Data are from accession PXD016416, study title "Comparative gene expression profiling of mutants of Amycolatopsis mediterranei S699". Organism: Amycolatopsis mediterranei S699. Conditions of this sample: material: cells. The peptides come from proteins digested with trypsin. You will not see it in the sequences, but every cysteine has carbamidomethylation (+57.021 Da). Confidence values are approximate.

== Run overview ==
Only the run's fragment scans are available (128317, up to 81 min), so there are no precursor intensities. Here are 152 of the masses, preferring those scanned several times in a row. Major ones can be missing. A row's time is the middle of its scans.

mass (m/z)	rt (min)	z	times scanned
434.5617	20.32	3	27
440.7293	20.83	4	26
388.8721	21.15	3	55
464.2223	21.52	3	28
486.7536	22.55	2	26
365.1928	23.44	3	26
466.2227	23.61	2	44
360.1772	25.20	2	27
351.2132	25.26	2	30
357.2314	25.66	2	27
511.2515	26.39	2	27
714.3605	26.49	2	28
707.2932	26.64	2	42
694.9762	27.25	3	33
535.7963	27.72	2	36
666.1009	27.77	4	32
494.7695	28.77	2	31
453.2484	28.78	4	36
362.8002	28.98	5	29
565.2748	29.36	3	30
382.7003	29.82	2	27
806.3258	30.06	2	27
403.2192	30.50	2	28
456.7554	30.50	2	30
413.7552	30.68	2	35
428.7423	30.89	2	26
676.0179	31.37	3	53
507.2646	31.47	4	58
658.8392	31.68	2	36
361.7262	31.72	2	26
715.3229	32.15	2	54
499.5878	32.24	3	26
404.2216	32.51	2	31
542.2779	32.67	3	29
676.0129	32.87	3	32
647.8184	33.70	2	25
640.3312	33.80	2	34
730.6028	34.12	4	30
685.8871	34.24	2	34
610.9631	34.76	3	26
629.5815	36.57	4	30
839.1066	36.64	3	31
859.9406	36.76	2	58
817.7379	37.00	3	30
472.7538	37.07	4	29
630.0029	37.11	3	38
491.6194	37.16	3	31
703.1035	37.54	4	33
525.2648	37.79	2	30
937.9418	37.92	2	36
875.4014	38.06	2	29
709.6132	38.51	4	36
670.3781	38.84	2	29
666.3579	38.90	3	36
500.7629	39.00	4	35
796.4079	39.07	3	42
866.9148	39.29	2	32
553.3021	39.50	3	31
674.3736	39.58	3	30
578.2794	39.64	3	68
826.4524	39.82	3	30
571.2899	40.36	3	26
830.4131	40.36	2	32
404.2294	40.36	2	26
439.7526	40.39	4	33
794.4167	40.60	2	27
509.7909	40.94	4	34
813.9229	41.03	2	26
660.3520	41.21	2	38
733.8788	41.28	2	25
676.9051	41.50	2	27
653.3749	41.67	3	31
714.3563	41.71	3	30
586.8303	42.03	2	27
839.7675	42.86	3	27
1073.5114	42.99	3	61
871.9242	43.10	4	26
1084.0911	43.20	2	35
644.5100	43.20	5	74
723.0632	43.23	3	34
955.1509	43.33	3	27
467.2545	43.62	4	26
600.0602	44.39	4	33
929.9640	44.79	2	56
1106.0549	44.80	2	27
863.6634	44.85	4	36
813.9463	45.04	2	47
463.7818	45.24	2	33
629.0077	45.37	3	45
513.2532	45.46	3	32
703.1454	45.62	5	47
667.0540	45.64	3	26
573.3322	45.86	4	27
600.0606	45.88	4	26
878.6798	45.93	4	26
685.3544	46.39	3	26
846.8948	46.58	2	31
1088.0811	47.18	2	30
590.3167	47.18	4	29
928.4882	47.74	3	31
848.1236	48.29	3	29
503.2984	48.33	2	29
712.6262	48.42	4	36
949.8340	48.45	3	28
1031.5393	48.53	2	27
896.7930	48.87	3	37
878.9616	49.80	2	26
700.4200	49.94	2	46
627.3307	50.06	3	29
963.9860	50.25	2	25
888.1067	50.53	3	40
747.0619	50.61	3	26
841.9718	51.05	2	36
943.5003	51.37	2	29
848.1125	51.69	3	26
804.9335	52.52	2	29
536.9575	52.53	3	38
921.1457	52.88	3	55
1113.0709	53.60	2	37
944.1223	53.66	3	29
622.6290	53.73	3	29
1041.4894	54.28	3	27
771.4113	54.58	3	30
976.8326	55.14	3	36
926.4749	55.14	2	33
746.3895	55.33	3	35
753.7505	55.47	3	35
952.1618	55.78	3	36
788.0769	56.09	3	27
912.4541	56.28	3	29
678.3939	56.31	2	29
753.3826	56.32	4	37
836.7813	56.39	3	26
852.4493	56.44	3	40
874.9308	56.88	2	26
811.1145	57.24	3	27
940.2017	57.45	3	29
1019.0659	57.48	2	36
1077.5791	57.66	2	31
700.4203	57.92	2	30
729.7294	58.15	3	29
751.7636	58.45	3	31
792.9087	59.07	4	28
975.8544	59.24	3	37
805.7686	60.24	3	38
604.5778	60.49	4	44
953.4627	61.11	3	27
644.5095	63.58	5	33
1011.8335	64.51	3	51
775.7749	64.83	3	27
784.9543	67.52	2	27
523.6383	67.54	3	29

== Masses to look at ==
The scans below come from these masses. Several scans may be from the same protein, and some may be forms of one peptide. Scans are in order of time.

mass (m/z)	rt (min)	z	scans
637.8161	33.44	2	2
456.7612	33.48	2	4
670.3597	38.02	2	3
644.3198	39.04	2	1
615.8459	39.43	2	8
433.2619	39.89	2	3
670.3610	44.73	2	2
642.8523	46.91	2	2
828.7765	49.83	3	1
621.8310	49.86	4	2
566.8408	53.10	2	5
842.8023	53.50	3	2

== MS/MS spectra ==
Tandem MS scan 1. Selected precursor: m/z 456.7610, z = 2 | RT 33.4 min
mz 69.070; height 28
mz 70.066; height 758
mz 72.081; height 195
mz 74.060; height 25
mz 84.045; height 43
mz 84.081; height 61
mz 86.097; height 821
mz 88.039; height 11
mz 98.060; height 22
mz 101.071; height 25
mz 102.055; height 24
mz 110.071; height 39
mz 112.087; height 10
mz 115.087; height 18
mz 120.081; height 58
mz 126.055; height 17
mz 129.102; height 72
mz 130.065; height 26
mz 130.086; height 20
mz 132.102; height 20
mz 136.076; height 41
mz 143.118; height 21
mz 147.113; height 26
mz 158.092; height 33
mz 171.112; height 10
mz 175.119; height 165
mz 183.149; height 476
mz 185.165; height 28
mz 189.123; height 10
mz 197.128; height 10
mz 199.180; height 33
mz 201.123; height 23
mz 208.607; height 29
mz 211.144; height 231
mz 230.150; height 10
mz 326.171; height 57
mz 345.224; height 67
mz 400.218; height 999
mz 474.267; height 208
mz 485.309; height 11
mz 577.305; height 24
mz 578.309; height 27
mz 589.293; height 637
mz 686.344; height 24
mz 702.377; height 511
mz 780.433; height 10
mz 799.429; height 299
Peak annotations:
| m/z | ion |
|---|---|
| 175.119 | y1 |
| 345.224 | y3 |
| 474.267 | y4 |
| 589.293 | y5 |
| 702.377 | y6 |
| 799.429 | y7 |
| 400.218 | y7²⁺ |
| 211.144 | b2 |
| 158.092 | y1-NH3 |
| 183.149 | a2 |
| 143.118 | int. AV-CO |
| 171.112 | int. AV |
| 326.171 | int. PLD |
| 70.066 | P immonium |
| 72.081 | V immonium |
| 84.045 | E-H2O immonium |
| 86.097 | L/I immonium |
| 88.039 | D immonium |
| 102.055 | E immonium |
| 112.087 | R-NH3 immonium |
Peptide: IPLDEAVR
Conf.: confident, 99%
Other contenders: none

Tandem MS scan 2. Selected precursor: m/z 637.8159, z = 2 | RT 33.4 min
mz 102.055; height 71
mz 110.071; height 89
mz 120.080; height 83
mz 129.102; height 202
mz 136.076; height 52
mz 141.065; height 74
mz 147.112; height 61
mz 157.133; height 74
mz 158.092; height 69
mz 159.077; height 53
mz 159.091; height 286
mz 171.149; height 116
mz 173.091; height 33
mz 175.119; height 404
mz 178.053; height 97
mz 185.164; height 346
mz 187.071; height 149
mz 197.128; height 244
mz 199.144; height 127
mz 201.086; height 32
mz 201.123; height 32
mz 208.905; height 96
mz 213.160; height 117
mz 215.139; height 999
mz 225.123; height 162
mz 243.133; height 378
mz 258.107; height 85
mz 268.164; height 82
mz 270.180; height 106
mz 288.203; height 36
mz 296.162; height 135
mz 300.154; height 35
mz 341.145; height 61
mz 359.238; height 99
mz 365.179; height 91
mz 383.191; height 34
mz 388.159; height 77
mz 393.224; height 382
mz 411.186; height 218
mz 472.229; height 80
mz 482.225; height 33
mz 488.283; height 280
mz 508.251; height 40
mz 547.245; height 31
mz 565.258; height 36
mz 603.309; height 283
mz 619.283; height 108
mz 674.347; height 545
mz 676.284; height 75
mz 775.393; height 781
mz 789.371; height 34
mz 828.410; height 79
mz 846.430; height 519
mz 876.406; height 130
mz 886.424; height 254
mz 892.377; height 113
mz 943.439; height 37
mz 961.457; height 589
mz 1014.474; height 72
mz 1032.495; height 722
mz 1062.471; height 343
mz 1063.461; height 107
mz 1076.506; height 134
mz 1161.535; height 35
Peak annotations:
| m/z | ion |
|---|---|
| 175.119 | y1 |
| 288.203 | y2 |
| 359.238 | y3 |
| 488.283 | y4 |
| 603.309 | y5 |
| 674.347 | y6 |
| 775.393 | y7 |
| 846.430 | y8 |
| 961.457 | y9 |
| 1032.495 | y10 |
| 243.133 | b2 |
| 158.092 | y1-NH3 |
| 943.439 | y9-H2O |
| 472.229 | y9-H2O²⁺ |
| 225.123 | b2-H2O |
| 296.162 | b3-H2O |
| 411.186 | b4-H2O |
| 482.225 | b5-H2O |
| 102.055 | a1 |
| 215.139 | a2 |
| 159.077 | int. AD-CO |
| 173.091 | int. AT |
| 187.071 | int. AD |
| 201.086 | int. EA |
| 258.107 | int. ADA |
| 300.154 | int. LAD |
Peptide: ELADATADEAIR
Conf.: confident, 99%
Other contenders: none

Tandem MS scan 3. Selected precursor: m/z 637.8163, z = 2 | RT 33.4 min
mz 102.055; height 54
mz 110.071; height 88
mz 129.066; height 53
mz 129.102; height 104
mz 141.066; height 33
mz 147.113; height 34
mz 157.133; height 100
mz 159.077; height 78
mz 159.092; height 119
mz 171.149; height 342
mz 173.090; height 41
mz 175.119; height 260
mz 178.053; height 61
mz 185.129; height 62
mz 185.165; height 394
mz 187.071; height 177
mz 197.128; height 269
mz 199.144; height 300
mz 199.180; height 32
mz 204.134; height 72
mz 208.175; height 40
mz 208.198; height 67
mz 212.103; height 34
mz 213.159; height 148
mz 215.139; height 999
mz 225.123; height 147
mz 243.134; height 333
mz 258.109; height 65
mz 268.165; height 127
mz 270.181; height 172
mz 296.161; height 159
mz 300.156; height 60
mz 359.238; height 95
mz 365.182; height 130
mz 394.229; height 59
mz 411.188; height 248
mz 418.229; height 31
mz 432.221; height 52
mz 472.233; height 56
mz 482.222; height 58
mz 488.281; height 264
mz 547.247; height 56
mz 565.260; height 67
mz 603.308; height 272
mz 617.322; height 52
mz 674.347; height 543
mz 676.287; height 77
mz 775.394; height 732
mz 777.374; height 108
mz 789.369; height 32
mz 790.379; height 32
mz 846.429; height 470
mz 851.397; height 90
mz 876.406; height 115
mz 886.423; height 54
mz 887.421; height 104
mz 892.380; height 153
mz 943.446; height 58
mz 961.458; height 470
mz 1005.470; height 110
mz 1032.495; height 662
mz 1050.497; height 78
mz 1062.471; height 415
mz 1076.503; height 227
The same precursor as scan 2 and at about the same time. The peaks in common include scan 2's y3, y4, y5, y6, y7, y8, y9 and y10.
Peak annotations:
| m/z | ion |
|---|---|
| 175.119 | y1 |
| 359.238 | y3 |
| 488.281 | y4 |
| 603.308 | y5 |
| 674.347 | y6 |
| 775.394 | y7 |
| 846.429 | y8 |
| 961.458 | y9 |
| 1032.495 | y10 |
| 243.134 | b2 |
| 943.446 | y9-H2O |
| 225.123 | b2-H2O |
| 296.161 | b3-H2O |
| 411.188 | b4-H2O |
| 482.222 | b5-H2O |
| 102.055 | a1 |
| 215.139 | a2 |
| 157.133 | int. LA-CO |
| 159.077 | int. AD-CO |
| 173.090 | int. AT |
| 185.129 | int. LA |
| 187.071 | int. AD |
| 258.109 | int. ADA |
| 300.156 | int. LAD |
Peptide: ELADATADEAIR
Conf.: confident, 99%
Other contenders: none

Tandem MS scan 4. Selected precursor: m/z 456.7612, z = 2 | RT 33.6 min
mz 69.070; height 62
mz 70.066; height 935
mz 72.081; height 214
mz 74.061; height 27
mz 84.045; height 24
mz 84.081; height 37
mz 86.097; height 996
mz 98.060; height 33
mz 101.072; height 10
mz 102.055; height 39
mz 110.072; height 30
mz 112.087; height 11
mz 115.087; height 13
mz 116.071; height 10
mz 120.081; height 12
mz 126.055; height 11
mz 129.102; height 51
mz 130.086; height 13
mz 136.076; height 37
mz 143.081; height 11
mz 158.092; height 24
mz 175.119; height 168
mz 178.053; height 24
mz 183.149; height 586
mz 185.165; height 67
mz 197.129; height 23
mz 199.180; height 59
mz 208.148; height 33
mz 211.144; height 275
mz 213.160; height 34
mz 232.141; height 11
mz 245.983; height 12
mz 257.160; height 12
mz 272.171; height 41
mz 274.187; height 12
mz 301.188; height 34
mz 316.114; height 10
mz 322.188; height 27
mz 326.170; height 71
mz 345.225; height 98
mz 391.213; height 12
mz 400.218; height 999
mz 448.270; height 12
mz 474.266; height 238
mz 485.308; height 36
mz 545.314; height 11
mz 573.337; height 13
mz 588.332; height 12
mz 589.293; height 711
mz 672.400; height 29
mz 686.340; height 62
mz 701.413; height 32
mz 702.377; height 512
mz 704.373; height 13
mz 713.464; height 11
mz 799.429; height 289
Same precursor as scan 1 and at about the same time. Shared peaks include scan 1's b2, y1, y3, y4, y5, y6, y7 and y7²⁺.
Peak annotations:
| m/z | ion |
|---|---|
| 175.119 | y1 |
| 274.187 | y2 |
| 345.225 | y3 |
| 474.266 | y4 |
| 589.293 | y5 |
| 702.377 | y6 |
| 799.429 | y7 |
| 400.218 | y7²⁺ |
| 211.144 | b2 |
| 158.092 | y1-NH3 |
| 257.160 | y2-NH3 |
| 391.213 | y7-H2O²⁺ |
| 183.149 | a2 |
| 316.114 | int. DEA |
| 326.170 | int. PLD |
| 70.066 | P immonium |
| 72.081 | V immonium |
| 84.045 | E-H2O immonium |
| 86.097 | L/I immonium |
| 102.055 | E immonium |
| 112.087 | R-NH3 immonium |
Peptide: IPLDEAVR
Conf.: confident, 99%
Other contenders: none

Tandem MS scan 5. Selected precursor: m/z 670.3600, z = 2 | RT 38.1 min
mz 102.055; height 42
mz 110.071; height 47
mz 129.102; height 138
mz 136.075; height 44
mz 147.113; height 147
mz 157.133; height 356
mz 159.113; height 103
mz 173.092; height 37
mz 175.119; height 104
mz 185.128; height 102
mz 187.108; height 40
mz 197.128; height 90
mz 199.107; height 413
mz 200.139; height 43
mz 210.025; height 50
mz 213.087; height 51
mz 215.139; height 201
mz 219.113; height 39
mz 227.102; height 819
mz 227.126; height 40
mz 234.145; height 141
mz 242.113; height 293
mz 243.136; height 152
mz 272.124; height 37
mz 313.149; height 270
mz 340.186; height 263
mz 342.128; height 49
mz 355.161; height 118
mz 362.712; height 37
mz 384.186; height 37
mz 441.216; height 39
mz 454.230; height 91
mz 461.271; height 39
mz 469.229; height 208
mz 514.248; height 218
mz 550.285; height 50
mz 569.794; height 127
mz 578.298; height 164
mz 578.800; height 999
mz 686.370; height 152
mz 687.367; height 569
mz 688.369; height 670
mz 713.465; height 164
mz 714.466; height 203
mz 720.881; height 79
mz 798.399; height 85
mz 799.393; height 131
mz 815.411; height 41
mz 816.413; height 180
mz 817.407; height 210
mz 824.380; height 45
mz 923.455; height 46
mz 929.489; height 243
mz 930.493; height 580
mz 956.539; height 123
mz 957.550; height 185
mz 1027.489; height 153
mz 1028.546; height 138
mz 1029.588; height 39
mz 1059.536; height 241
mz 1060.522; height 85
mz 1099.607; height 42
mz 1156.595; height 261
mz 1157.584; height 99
Peak annotations:
| m/z | ion |
|---|---|
| 147.113 | y1 |
| 234.145 | y2 |
| 461.271 | y4 |
| 687.367 | y6 |
| 816.413 | y7 |
| 929.489 | y8 |
| 578.298 | y10²⁺ |
| 185.128 | b2 |
| 129.102 | y1-H2O |
| 798.399 | y7-H2O |
| 157.133 | a2 |
| 340.186 | int. LPE |
| 355.161 | int. PEQ |
| 454.230 | int. PEQV |
| 469.229 | int. PELE |
| 102.055 | E immonium |
Peptide: ALPELEPEQVSK
Conf.: confident, 99%
Other contenders: none

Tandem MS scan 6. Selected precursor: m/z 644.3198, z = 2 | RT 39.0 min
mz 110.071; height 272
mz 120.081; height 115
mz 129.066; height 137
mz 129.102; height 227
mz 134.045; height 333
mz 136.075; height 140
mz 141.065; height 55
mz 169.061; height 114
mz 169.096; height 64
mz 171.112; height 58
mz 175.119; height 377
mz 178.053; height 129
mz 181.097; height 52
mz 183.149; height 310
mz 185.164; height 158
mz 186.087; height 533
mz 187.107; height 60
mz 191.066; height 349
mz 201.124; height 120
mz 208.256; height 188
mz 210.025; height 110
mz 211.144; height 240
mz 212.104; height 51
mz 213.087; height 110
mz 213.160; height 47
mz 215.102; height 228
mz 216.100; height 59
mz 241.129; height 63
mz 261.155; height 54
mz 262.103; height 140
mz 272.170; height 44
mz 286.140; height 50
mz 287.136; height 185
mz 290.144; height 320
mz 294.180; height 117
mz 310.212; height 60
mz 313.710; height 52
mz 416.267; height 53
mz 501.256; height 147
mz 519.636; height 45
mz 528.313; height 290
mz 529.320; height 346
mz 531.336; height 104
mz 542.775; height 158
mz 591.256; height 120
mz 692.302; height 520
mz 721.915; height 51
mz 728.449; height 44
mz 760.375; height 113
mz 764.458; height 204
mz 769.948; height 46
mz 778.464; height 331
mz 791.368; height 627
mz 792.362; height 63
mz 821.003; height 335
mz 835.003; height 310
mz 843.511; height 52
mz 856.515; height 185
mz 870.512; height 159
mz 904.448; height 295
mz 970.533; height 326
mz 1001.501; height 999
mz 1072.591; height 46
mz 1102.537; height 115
Peak annotations:
| m/z | ion |
|---|---|
| 175.119 | y1 |
| 290.144 | y2 |
| 591.256 | y4 |
| 692.302 | y5 |
| 791.368 | y6 |
| 904.448 | y7 |
| 1001.501 | y8 |
| 501.256 | y8²⁺ |
| 1102.537 | y9 |
| 186.087 | b2 |
| 287.136 | b3 |
| 542.775 | y9-H2O²⁺ |
| 169.061 | b2-NH3 |
| 310.212 | int. PIV |
Peptide: ANTPIVTWDDR
Conf.: confident, 99%
Other contenders: none

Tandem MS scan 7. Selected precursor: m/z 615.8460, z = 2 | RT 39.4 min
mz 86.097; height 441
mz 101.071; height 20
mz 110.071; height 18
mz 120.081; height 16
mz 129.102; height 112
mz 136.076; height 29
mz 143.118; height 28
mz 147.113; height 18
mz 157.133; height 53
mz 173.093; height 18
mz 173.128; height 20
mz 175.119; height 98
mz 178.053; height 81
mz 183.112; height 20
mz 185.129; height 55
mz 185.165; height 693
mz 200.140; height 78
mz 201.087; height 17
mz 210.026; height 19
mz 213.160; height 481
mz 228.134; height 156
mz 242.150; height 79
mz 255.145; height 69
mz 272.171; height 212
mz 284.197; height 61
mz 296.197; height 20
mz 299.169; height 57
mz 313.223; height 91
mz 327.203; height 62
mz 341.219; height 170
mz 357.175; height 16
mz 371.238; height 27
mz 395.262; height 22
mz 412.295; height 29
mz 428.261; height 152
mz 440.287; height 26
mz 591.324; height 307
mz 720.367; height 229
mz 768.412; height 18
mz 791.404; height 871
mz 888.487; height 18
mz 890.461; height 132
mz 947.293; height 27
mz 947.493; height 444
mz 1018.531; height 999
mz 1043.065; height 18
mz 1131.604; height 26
Peak annotations:
| m/z | ion |
|---|---|
| 175.119 | y1 |
| 272.171 | y2 |
| 371.238 | y3 |
| 428.261 | y4 |
| 591.324 | y5 |
| 720.367 | y6 |
| 791.404 | y7 |
| 947.493 | y9 |
| 1018.531 | y10 |
| 213.160 | b2 |
| 284.197 | b3 |
| 341.219 | b4 |
| 440.287 | b5 |
| 255.145 | y2-NH3 |
| 185.165 | a2 |
| 313.223 | a4 |
| 412.295 | a5 |
| 157.133 | int. LA-CO |
| 173.093 | int. AE-CO |
| 185.129 | int. LA |
| 201.087 | int. AE |
| 228.134 | int. AGV |
| 242.150 | int. LAG |
| 299.169 | int. AGVA |
| 357.175 | int. GVAE |
| 86.097 | L/I immonium |
| 136.076 | Y immonium |
Peptide: VLAGVAEYGVPR
Conf.: confident, 99%
Other contenders: none

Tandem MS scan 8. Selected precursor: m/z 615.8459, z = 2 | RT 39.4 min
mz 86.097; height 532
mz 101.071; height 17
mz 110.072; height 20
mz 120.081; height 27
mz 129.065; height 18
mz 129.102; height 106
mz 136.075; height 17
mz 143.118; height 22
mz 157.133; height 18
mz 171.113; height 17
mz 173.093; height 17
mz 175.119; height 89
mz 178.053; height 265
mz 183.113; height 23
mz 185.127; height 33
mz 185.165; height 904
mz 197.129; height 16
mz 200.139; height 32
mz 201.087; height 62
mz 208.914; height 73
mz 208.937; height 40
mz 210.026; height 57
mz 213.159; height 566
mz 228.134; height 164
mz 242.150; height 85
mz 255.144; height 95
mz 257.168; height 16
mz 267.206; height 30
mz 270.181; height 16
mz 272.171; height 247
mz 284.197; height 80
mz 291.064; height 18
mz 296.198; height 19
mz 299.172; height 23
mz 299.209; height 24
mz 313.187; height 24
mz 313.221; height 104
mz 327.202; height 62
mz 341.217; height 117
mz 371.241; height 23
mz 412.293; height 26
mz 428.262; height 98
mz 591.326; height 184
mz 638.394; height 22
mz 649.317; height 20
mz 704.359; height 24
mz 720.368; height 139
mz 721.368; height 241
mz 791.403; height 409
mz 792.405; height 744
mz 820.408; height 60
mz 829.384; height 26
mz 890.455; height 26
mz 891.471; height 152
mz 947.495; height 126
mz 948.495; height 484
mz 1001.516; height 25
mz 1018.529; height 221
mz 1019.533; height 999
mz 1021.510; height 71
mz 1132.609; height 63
Same precursor as scan 7 and at about the same time. The peaks in common include that scan's y2, y3, y4, y5, y6, y7, y9 and y10.
Peak annotations:
| m/z | ion |
|---|---|
| 175.119 | y1 |
| 272.171 | y2 |
| 371.241 | y3 |
| 428.262 | y4 |
| 591.326 | y5 |
| 720.368 | y6 |
| 791.403 | y7 |
| 947.495 | y9 |
| 1018.529 | y10 |
| 213.159 | b2 |
| 284.197 | b3 |
| 341.217 | b4 |
| 255.144 | y2-NH3 |
| 185.165 | a2 |
| 313.221 | a4 |
| 101.071 | int. AG-CO |
| 129.065 | int. AG |
| 143.118 | int. VA-CO |
| 157.133 | int. LA-CO |
| 171.113 | int. VA |
| 173.093 | int. AE-CO |
| 185.127 | int. LA |
| 197.129 | int. VP |
| 201.087 | int. AE |
| 228.134 | int. AGV |
| 242.150 | int. LAG |
| 299.172 | int. AGVA |
| 86.097 | L/I immonium |
| 136.075 | Y immonium |
Peptide: VLAGVAEYGVPR
Conf.: confident, 99%
Other contenders: none

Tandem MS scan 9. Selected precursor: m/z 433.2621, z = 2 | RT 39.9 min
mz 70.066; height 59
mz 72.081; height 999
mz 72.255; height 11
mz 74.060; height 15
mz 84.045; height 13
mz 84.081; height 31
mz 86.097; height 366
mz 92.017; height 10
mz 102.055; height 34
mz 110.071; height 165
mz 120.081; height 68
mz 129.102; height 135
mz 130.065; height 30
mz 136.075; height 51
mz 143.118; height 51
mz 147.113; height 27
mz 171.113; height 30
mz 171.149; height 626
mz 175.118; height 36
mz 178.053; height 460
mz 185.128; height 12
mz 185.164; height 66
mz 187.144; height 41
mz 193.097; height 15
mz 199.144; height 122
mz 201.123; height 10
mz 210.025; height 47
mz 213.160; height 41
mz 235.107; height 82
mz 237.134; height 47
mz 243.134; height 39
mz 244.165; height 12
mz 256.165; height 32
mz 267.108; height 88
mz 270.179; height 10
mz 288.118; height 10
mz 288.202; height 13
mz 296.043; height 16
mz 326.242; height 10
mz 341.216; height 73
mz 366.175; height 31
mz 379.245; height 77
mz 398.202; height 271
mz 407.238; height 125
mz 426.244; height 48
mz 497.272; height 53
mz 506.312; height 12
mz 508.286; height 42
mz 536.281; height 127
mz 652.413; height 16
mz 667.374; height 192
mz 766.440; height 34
Peak annotations:
| m/z | ion |
|---|---|
| 398.202 | y3 |
| 497.272 | y4 |
| 667.374 | y6 |
| 766.440 | y7 |
| 199.144 | b2 |
| 256.165 | b3 |
| 243.134 | y2-H2O |
| 171.149 | a2 |
| 143.118 | int. GL-CO |
| 171.113 | int. GL |
| 185.164 | int. LV-CO |
| 213.160 | int. LV |
| 237.134 | int. VH |
| 267.108 | int. HE |
| 270.179 | int. VGL |
| 366.175 | int. VHE |
| 407.238 | int. GLVH |
| 72.081 | V immonium |
| 84.045 | E-H2O immonium |
| 86.097 | L/I immonium |
| 102.055 | E immonium |
| 110.071 | H immonium |
Peptide: VVGLVHEL
Conf.: confident, 98%
Other contenders: none

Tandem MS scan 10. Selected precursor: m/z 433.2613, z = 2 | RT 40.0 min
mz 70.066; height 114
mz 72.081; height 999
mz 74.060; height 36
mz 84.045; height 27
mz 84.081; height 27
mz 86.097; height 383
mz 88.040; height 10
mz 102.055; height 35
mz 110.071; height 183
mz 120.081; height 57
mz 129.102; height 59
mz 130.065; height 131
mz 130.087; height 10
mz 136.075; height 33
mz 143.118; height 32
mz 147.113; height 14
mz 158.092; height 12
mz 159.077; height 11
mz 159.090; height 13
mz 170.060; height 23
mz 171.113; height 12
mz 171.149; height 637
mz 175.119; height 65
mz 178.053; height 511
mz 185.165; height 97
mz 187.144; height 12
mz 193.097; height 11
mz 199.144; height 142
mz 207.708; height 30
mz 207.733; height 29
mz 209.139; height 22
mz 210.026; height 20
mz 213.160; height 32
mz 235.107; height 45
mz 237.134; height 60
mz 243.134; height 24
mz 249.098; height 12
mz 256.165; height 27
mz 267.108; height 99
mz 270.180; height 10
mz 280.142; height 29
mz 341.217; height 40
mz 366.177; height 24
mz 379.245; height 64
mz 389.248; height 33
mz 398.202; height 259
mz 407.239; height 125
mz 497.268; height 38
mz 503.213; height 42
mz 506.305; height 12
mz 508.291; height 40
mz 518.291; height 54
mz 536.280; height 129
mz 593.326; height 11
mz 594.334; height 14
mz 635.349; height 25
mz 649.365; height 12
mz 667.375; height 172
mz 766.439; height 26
The same precursor as scan 9 and at about the same time. Recurring here: scan 9's b2, b3, y3, y4, y6 and y7.
Peak annotations:
| m/z | ion |
|---|---|
| 398.202 | y3 |
| 497.268 | y4 |
| 667.375 | y6 |
| 766.439 | y7 |
| 199.144 | b2 |
| 256.165 | b3 |
| 243.134 | y2-H2O |
| 649.365 | y6-H2O |
| 171.149 | a2 |
| 143.118 | int. GL-CO |
| 171.113 | int. GL |
| 185.165 | int. LV-CO |
| 209.139 | int. VH-CO |
| 213.160 | int. LV |
| 237.134 | int. VH |
| 249.098 | int. HE-H2O |
| 267.108 | int. HE |
| 270.180 | int. VGL |
| 366.177 | int. VHE |
| 407.239 | int. GLVH |
| 72.081 | V immonium |
| 84.045 | E-H2O immonium |
| 86.097 | L/I immonium |
| 102.055 | E immonium |
| 110.071 | H immonium |
Peptide: VVGLVHEL
Conf.: probable, 95%
Other contenders: none

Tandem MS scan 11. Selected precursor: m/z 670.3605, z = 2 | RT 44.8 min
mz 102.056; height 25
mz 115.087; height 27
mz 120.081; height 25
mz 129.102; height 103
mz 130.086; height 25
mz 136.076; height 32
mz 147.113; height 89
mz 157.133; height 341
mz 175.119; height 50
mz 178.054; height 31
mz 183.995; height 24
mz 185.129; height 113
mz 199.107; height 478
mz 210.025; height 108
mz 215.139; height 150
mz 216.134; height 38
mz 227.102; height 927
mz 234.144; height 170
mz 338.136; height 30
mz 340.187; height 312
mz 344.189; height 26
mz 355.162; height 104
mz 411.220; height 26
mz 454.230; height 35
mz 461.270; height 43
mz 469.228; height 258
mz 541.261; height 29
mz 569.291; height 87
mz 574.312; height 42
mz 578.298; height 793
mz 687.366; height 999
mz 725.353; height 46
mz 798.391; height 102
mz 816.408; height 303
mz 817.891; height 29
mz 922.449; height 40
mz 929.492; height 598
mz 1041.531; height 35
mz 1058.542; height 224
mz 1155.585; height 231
The same precursor as scan 5, but 7 min later. Recurring here: scan 5's b2, y1, y2, y4, y6, y7, y8 and y10²⁺.
Peak annotations:
| m/z | ion |
|---|---|
| 147.113 | y1 |
| 234.144 | y2 |
| 461.270 | y4 |
| 687.366 | y6 |
| 344.189 | y6²⁺ |
| 816.408 | y7 |
| 929.492 | y8 |
| 1058.542 | y9 |
| 1155.585 | y10 |
| 578.298 | y10²⁺ |
| 185.129 | b2 |
| 411.220 | b4 |
| 129.102 | y1-H2O |
| 130.086 | y1-NH3 |
| 216.134 | y2-H2O |
| 798.391 | y7-H2O |
| 569.291 | y10-H2O²⁺ |
| 157.133 | a2 |
| 199.107 | int. PE-CO |
| 227.102 | int. PE |
| 340.187 | int. LPE |
| 355.162 | int. PEQ |
| 454.230 | int. PEQV |
| 469.228 | int. PELE |
| 541.261 | int. PEQVS |
| 102.056 | E immonium |
Peptide: ALPELEPEQVSK
Conf.: confident, 99%
Other contenders: none

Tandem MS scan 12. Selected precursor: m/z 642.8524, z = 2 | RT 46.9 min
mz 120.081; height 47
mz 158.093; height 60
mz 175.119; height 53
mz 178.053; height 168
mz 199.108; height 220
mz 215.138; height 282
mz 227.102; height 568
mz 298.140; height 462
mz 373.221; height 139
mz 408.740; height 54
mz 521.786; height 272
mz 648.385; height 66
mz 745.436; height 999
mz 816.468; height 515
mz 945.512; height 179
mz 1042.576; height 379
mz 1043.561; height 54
Peak annotations:
| m/z | ion |
|---|---|
| 175.119 | y1 |
| 648.385 | y6 |
| 745.436 | y7 |
| 373.221 | y7²⁺ |
| 816.468 | y8 |
| 408.740 | y8²⁺ |
| 945.512 | y9 |
| 1042.576 | y10 |
| 521.786 | y10²⁺ |
| 158.093 | y1-NH3 |
| 215.138 | a2 |
| 199.108 | int. PE-CO |
| 227.102 | int. PE |
| 298.140 | int. PEA |
| 120.081 | F immonium |
Peptide: ELPEAPFLAAAR
Conf.: confident, 99%
Other contenders: none

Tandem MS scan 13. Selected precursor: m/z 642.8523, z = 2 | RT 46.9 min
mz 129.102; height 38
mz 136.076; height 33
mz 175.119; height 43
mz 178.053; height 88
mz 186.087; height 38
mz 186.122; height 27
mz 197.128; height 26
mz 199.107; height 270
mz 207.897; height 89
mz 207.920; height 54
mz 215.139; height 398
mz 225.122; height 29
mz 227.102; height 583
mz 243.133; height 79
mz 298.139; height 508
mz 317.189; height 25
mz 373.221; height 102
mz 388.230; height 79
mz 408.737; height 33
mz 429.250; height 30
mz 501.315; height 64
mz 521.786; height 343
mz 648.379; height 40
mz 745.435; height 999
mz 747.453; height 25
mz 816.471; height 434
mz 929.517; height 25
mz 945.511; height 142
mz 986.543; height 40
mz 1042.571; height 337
Same precursor as scan 12 and at about the same time. Shared peaks include that scan's y6, y7, y7²⁺, y8, y8²⁺, y9, y10 and y10²⁺.
Peak annotations:
| m/z | ion |
|---|---|
| 175.119 | y1 |
| 317.189 | y3 |
| 388.230 | y4 |
| 501.315 | y5 |
| 648.379 | y6 |
| 745.435 | y7 |
| 373.221 | y7²⁺ |
| 816.471 | y8 |
| 408.737 | y8²⁺ |
| 945.511 | y9 |
| 1042.571 | y10 |
| 521.786 | y10²⁺ |
| 243.133 | b2 |
| 225.122 | b2-H2O |
| 215.139 | a2 |
| 199.107 | int. PE-CO |
| 227.102 | int. PE |
| 298.139 | int. PEA |
| 429.250 | int. APFL |
Peptide: ELPEAPFLAAAR
Conf.: confident, 99%
Other contenders: none

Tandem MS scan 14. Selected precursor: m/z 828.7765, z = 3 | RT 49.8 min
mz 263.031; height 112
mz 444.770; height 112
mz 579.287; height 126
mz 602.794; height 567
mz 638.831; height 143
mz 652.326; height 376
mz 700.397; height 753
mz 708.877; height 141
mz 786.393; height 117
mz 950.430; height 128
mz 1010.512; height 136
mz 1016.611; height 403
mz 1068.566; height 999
Peak annotations:
| m/z | ion |
|---|---|
| 700.397 | y6 |
| 1068.566 | y10 |
| 579.287 | b6 |
| 1010.512 | b10 |
| 602.794 | b12²⁺ |
| 652.326 | b13²⁺ |
| 708.877 | b14²⁺ |
Peptide: AAEGHIFNLGHGVLPGVDPDVLTR
Conf.: probable, 90%
Other contenders: none

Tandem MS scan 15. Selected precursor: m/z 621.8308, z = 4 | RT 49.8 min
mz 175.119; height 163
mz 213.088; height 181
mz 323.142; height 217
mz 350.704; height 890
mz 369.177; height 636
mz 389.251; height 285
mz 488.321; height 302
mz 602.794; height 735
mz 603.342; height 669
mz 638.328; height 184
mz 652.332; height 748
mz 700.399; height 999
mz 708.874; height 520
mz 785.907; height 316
The same neutral mass as scan 14, in a different charge state and at about the same time. The peaks in common include that scan's b12²⁺, b13²⁺, b14²⁺ and y6.
Peak annotations:
| m/z | ion |
|---|---|
| 175.119 | y1 |
| 389.251 | y3 |
| 488.321 | y4 |
| 603.342 | y5 |
| 700.399 | y6 |
| 350.704 | y6²⁺ |
| 602.794 | b12²⁺ |
| 652.332 | b13²⁺ |
| 708.874 | b14²⁺ |
| 785.907 | b16²⁺ |
| 213.088 | int. DP |
| 369.177 | int. PGVD |
Peptide: AAEGHIFNLGHGVLPGVDPDVLTR
Conf.: probable, 90%
Other contenders: none

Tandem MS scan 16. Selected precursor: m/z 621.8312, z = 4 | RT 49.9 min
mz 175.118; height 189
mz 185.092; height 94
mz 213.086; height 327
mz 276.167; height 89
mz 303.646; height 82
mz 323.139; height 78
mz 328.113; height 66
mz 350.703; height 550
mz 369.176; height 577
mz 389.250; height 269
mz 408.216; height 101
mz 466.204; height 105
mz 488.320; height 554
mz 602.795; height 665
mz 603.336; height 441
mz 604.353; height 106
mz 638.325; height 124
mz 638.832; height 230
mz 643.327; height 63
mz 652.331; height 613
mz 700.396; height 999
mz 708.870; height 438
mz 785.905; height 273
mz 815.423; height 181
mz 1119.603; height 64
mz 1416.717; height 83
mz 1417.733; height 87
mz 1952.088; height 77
Same precursor as scan 15 and at about the same time. Shared peaks include that scan's b13²⁺, b14²⁺, b16²⁺, y1, y3, y4, y6 and y6²⁺.
Peak annotations:
| m/z | ion |
|---|---|
| 175.118 | y1 |
| 276.167 | y2 |
| 389.250 | y3 |
| 488.320 | y4 |
| 700.396 | y6 |
| 350.703 | y6²⁺ |
| 815.423 | y7 |
| 408.216 | y7²⁺ |
| 466.204 | b5 |
| 602.795 | b12²⁺ |
| 652.331 | b13²⁺ |
| 708.870 | b14²⁺ |
| 785.905 | b16²⁺ |
| 643.327 | b13-H2O²⁺ |
| 185.092 | int. DP-CO |
| 213.086 | int. DP |
| 328.113 | int. DPD |
| 369.176 | int. PGVD |
Peptide: AAEGHIFNLGHGVLPGVDPDVLTR
Conf.: confident, 99%
Other contenders: none

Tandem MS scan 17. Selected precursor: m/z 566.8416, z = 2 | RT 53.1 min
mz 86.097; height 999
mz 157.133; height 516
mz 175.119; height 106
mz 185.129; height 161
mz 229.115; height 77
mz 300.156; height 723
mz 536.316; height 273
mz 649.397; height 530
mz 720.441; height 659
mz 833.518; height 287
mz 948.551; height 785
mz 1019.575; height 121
Peak annotations:
| m/z | ion |
|---|---|
| 175.119 | y1 |
| 536.316 | y4 |
| 649.397 | y5 |
| 720.441 | y6 |
| 833.518 | y7 |
| 948.551 | y8 |
| 185.129 | b2 |
| 300.156 | b3 |
| 157.133 | a2 |
| 86.097 | L/I immonium |
Peptide: LADLALTFLR
Conf.: confident, 99%
Other contenders: none

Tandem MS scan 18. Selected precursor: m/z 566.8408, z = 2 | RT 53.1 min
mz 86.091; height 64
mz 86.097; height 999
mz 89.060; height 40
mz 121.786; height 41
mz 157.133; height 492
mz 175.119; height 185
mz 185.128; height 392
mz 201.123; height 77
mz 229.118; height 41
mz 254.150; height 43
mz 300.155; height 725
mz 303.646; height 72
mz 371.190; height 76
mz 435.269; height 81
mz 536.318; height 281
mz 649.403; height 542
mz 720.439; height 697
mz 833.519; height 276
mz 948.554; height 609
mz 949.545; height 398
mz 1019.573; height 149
Same precursor as scan 17 and at about the same time. Recurring here: scan 17's b2, b3, y1, y4, y5, y6, y7 and y8.
Peak annotations:
| m/z | ion |
|---|---|
| 175.119 | y1 |
| 435.269 | y3 |
| 536.318 | y4 |
| 649.403 | y5 |
| 720.439 | y6 |
| 833.519 | y7 |
| 948.554 | y8 |
| 185.128 | b2 |
| 300.155 | b3 |
| 157.133 | a2 |
| 201.123 | int. DL-CO |
| 229.118 | int. DL |
| 371.190 | int. ADLA |
| 86.097 | L/I immonium |
Peptide: LADLALTFLR
Conf.: confident, 99%
Other contenders: none

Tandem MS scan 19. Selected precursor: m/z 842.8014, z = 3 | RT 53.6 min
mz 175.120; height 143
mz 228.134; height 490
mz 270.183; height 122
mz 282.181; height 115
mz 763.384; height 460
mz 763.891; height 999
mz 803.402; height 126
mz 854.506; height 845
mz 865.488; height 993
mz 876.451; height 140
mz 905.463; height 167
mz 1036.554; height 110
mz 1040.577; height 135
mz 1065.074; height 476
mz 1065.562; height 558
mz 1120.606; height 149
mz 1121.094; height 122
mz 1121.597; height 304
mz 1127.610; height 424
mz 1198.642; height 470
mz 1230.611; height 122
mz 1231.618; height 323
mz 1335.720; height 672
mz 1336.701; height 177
Peak annotations:
| m/z | ion |
|---|---|
| 175.120 | y1 |
| 854.506 | y8 |
| 1040.577 | y9 |
| 1127.610 | y10 |
| 1198.642 | y11 |
| 1335.720 | y12 |
| 865.488 | y16²⁺ |
| 1036.554 | y19²⁺ |
| 1065.074 | y20²⁺ |
| 270.183 | b3 |
| 1120.606 | y21-NH3²⁺ |
| 876.451 | b9-H2O |
| 228.134 | int. VQ |
| 282.181 | int. PAL |
Peptide: AVVQGNLDPALLHASWPVLAAEVR
Conf.: probable, 90%
Other contenders: none

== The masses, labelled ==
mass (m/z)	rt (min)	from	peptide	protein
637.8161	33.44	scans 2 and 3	ELADATADEAIR	cysH
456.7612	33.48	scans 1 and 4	IPLDEAVR	hemE
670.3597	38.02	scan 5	ALPELEPEQVSK	hemE
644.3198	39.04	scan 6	ANTPIVTWDDR	cysH
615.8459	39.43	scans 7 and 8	VLAGVAEYGVPR	hemE
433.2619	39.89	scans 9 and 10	VVGLVHEL	hemE
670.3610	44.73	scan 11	ALPELEPEQVSK	hemE
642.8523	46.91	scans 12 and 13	ELPEAPFLAAAR	hemE
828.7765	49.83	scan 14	AAEGHIFNLGHGVLPGVDPDVLTR	hemE
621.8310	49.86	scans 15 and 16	AAEGHIFNLGHGVLPGVDPDVLTR	hemE
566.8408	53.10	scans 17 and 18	LADLALTFLR	hemE
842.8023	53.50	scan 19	AVVQGNLDPALLHASWPVLAAEVR	hemE

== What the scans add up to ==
- Scans 1, 4, 5, 7, 8, 9, 10, 11, 12, 13, 14, 15, 16, 17, 18 and 19: 8 peptides of Uroporphyrinogen decarboxylase (hemE, A0A9R0NV03). These scans cover residues 18-29, 125-136, 197-206, 242-253, 281-288, 294-317 and 325-356 of its 356 residues.
- Scans 2, 3 and 6: 2 peptides of Adenosine 5'-phosphosulfate reductase (cysH, A0A9R0P300). These scans cover residues 17-28 and 150-160 of its 231 residues.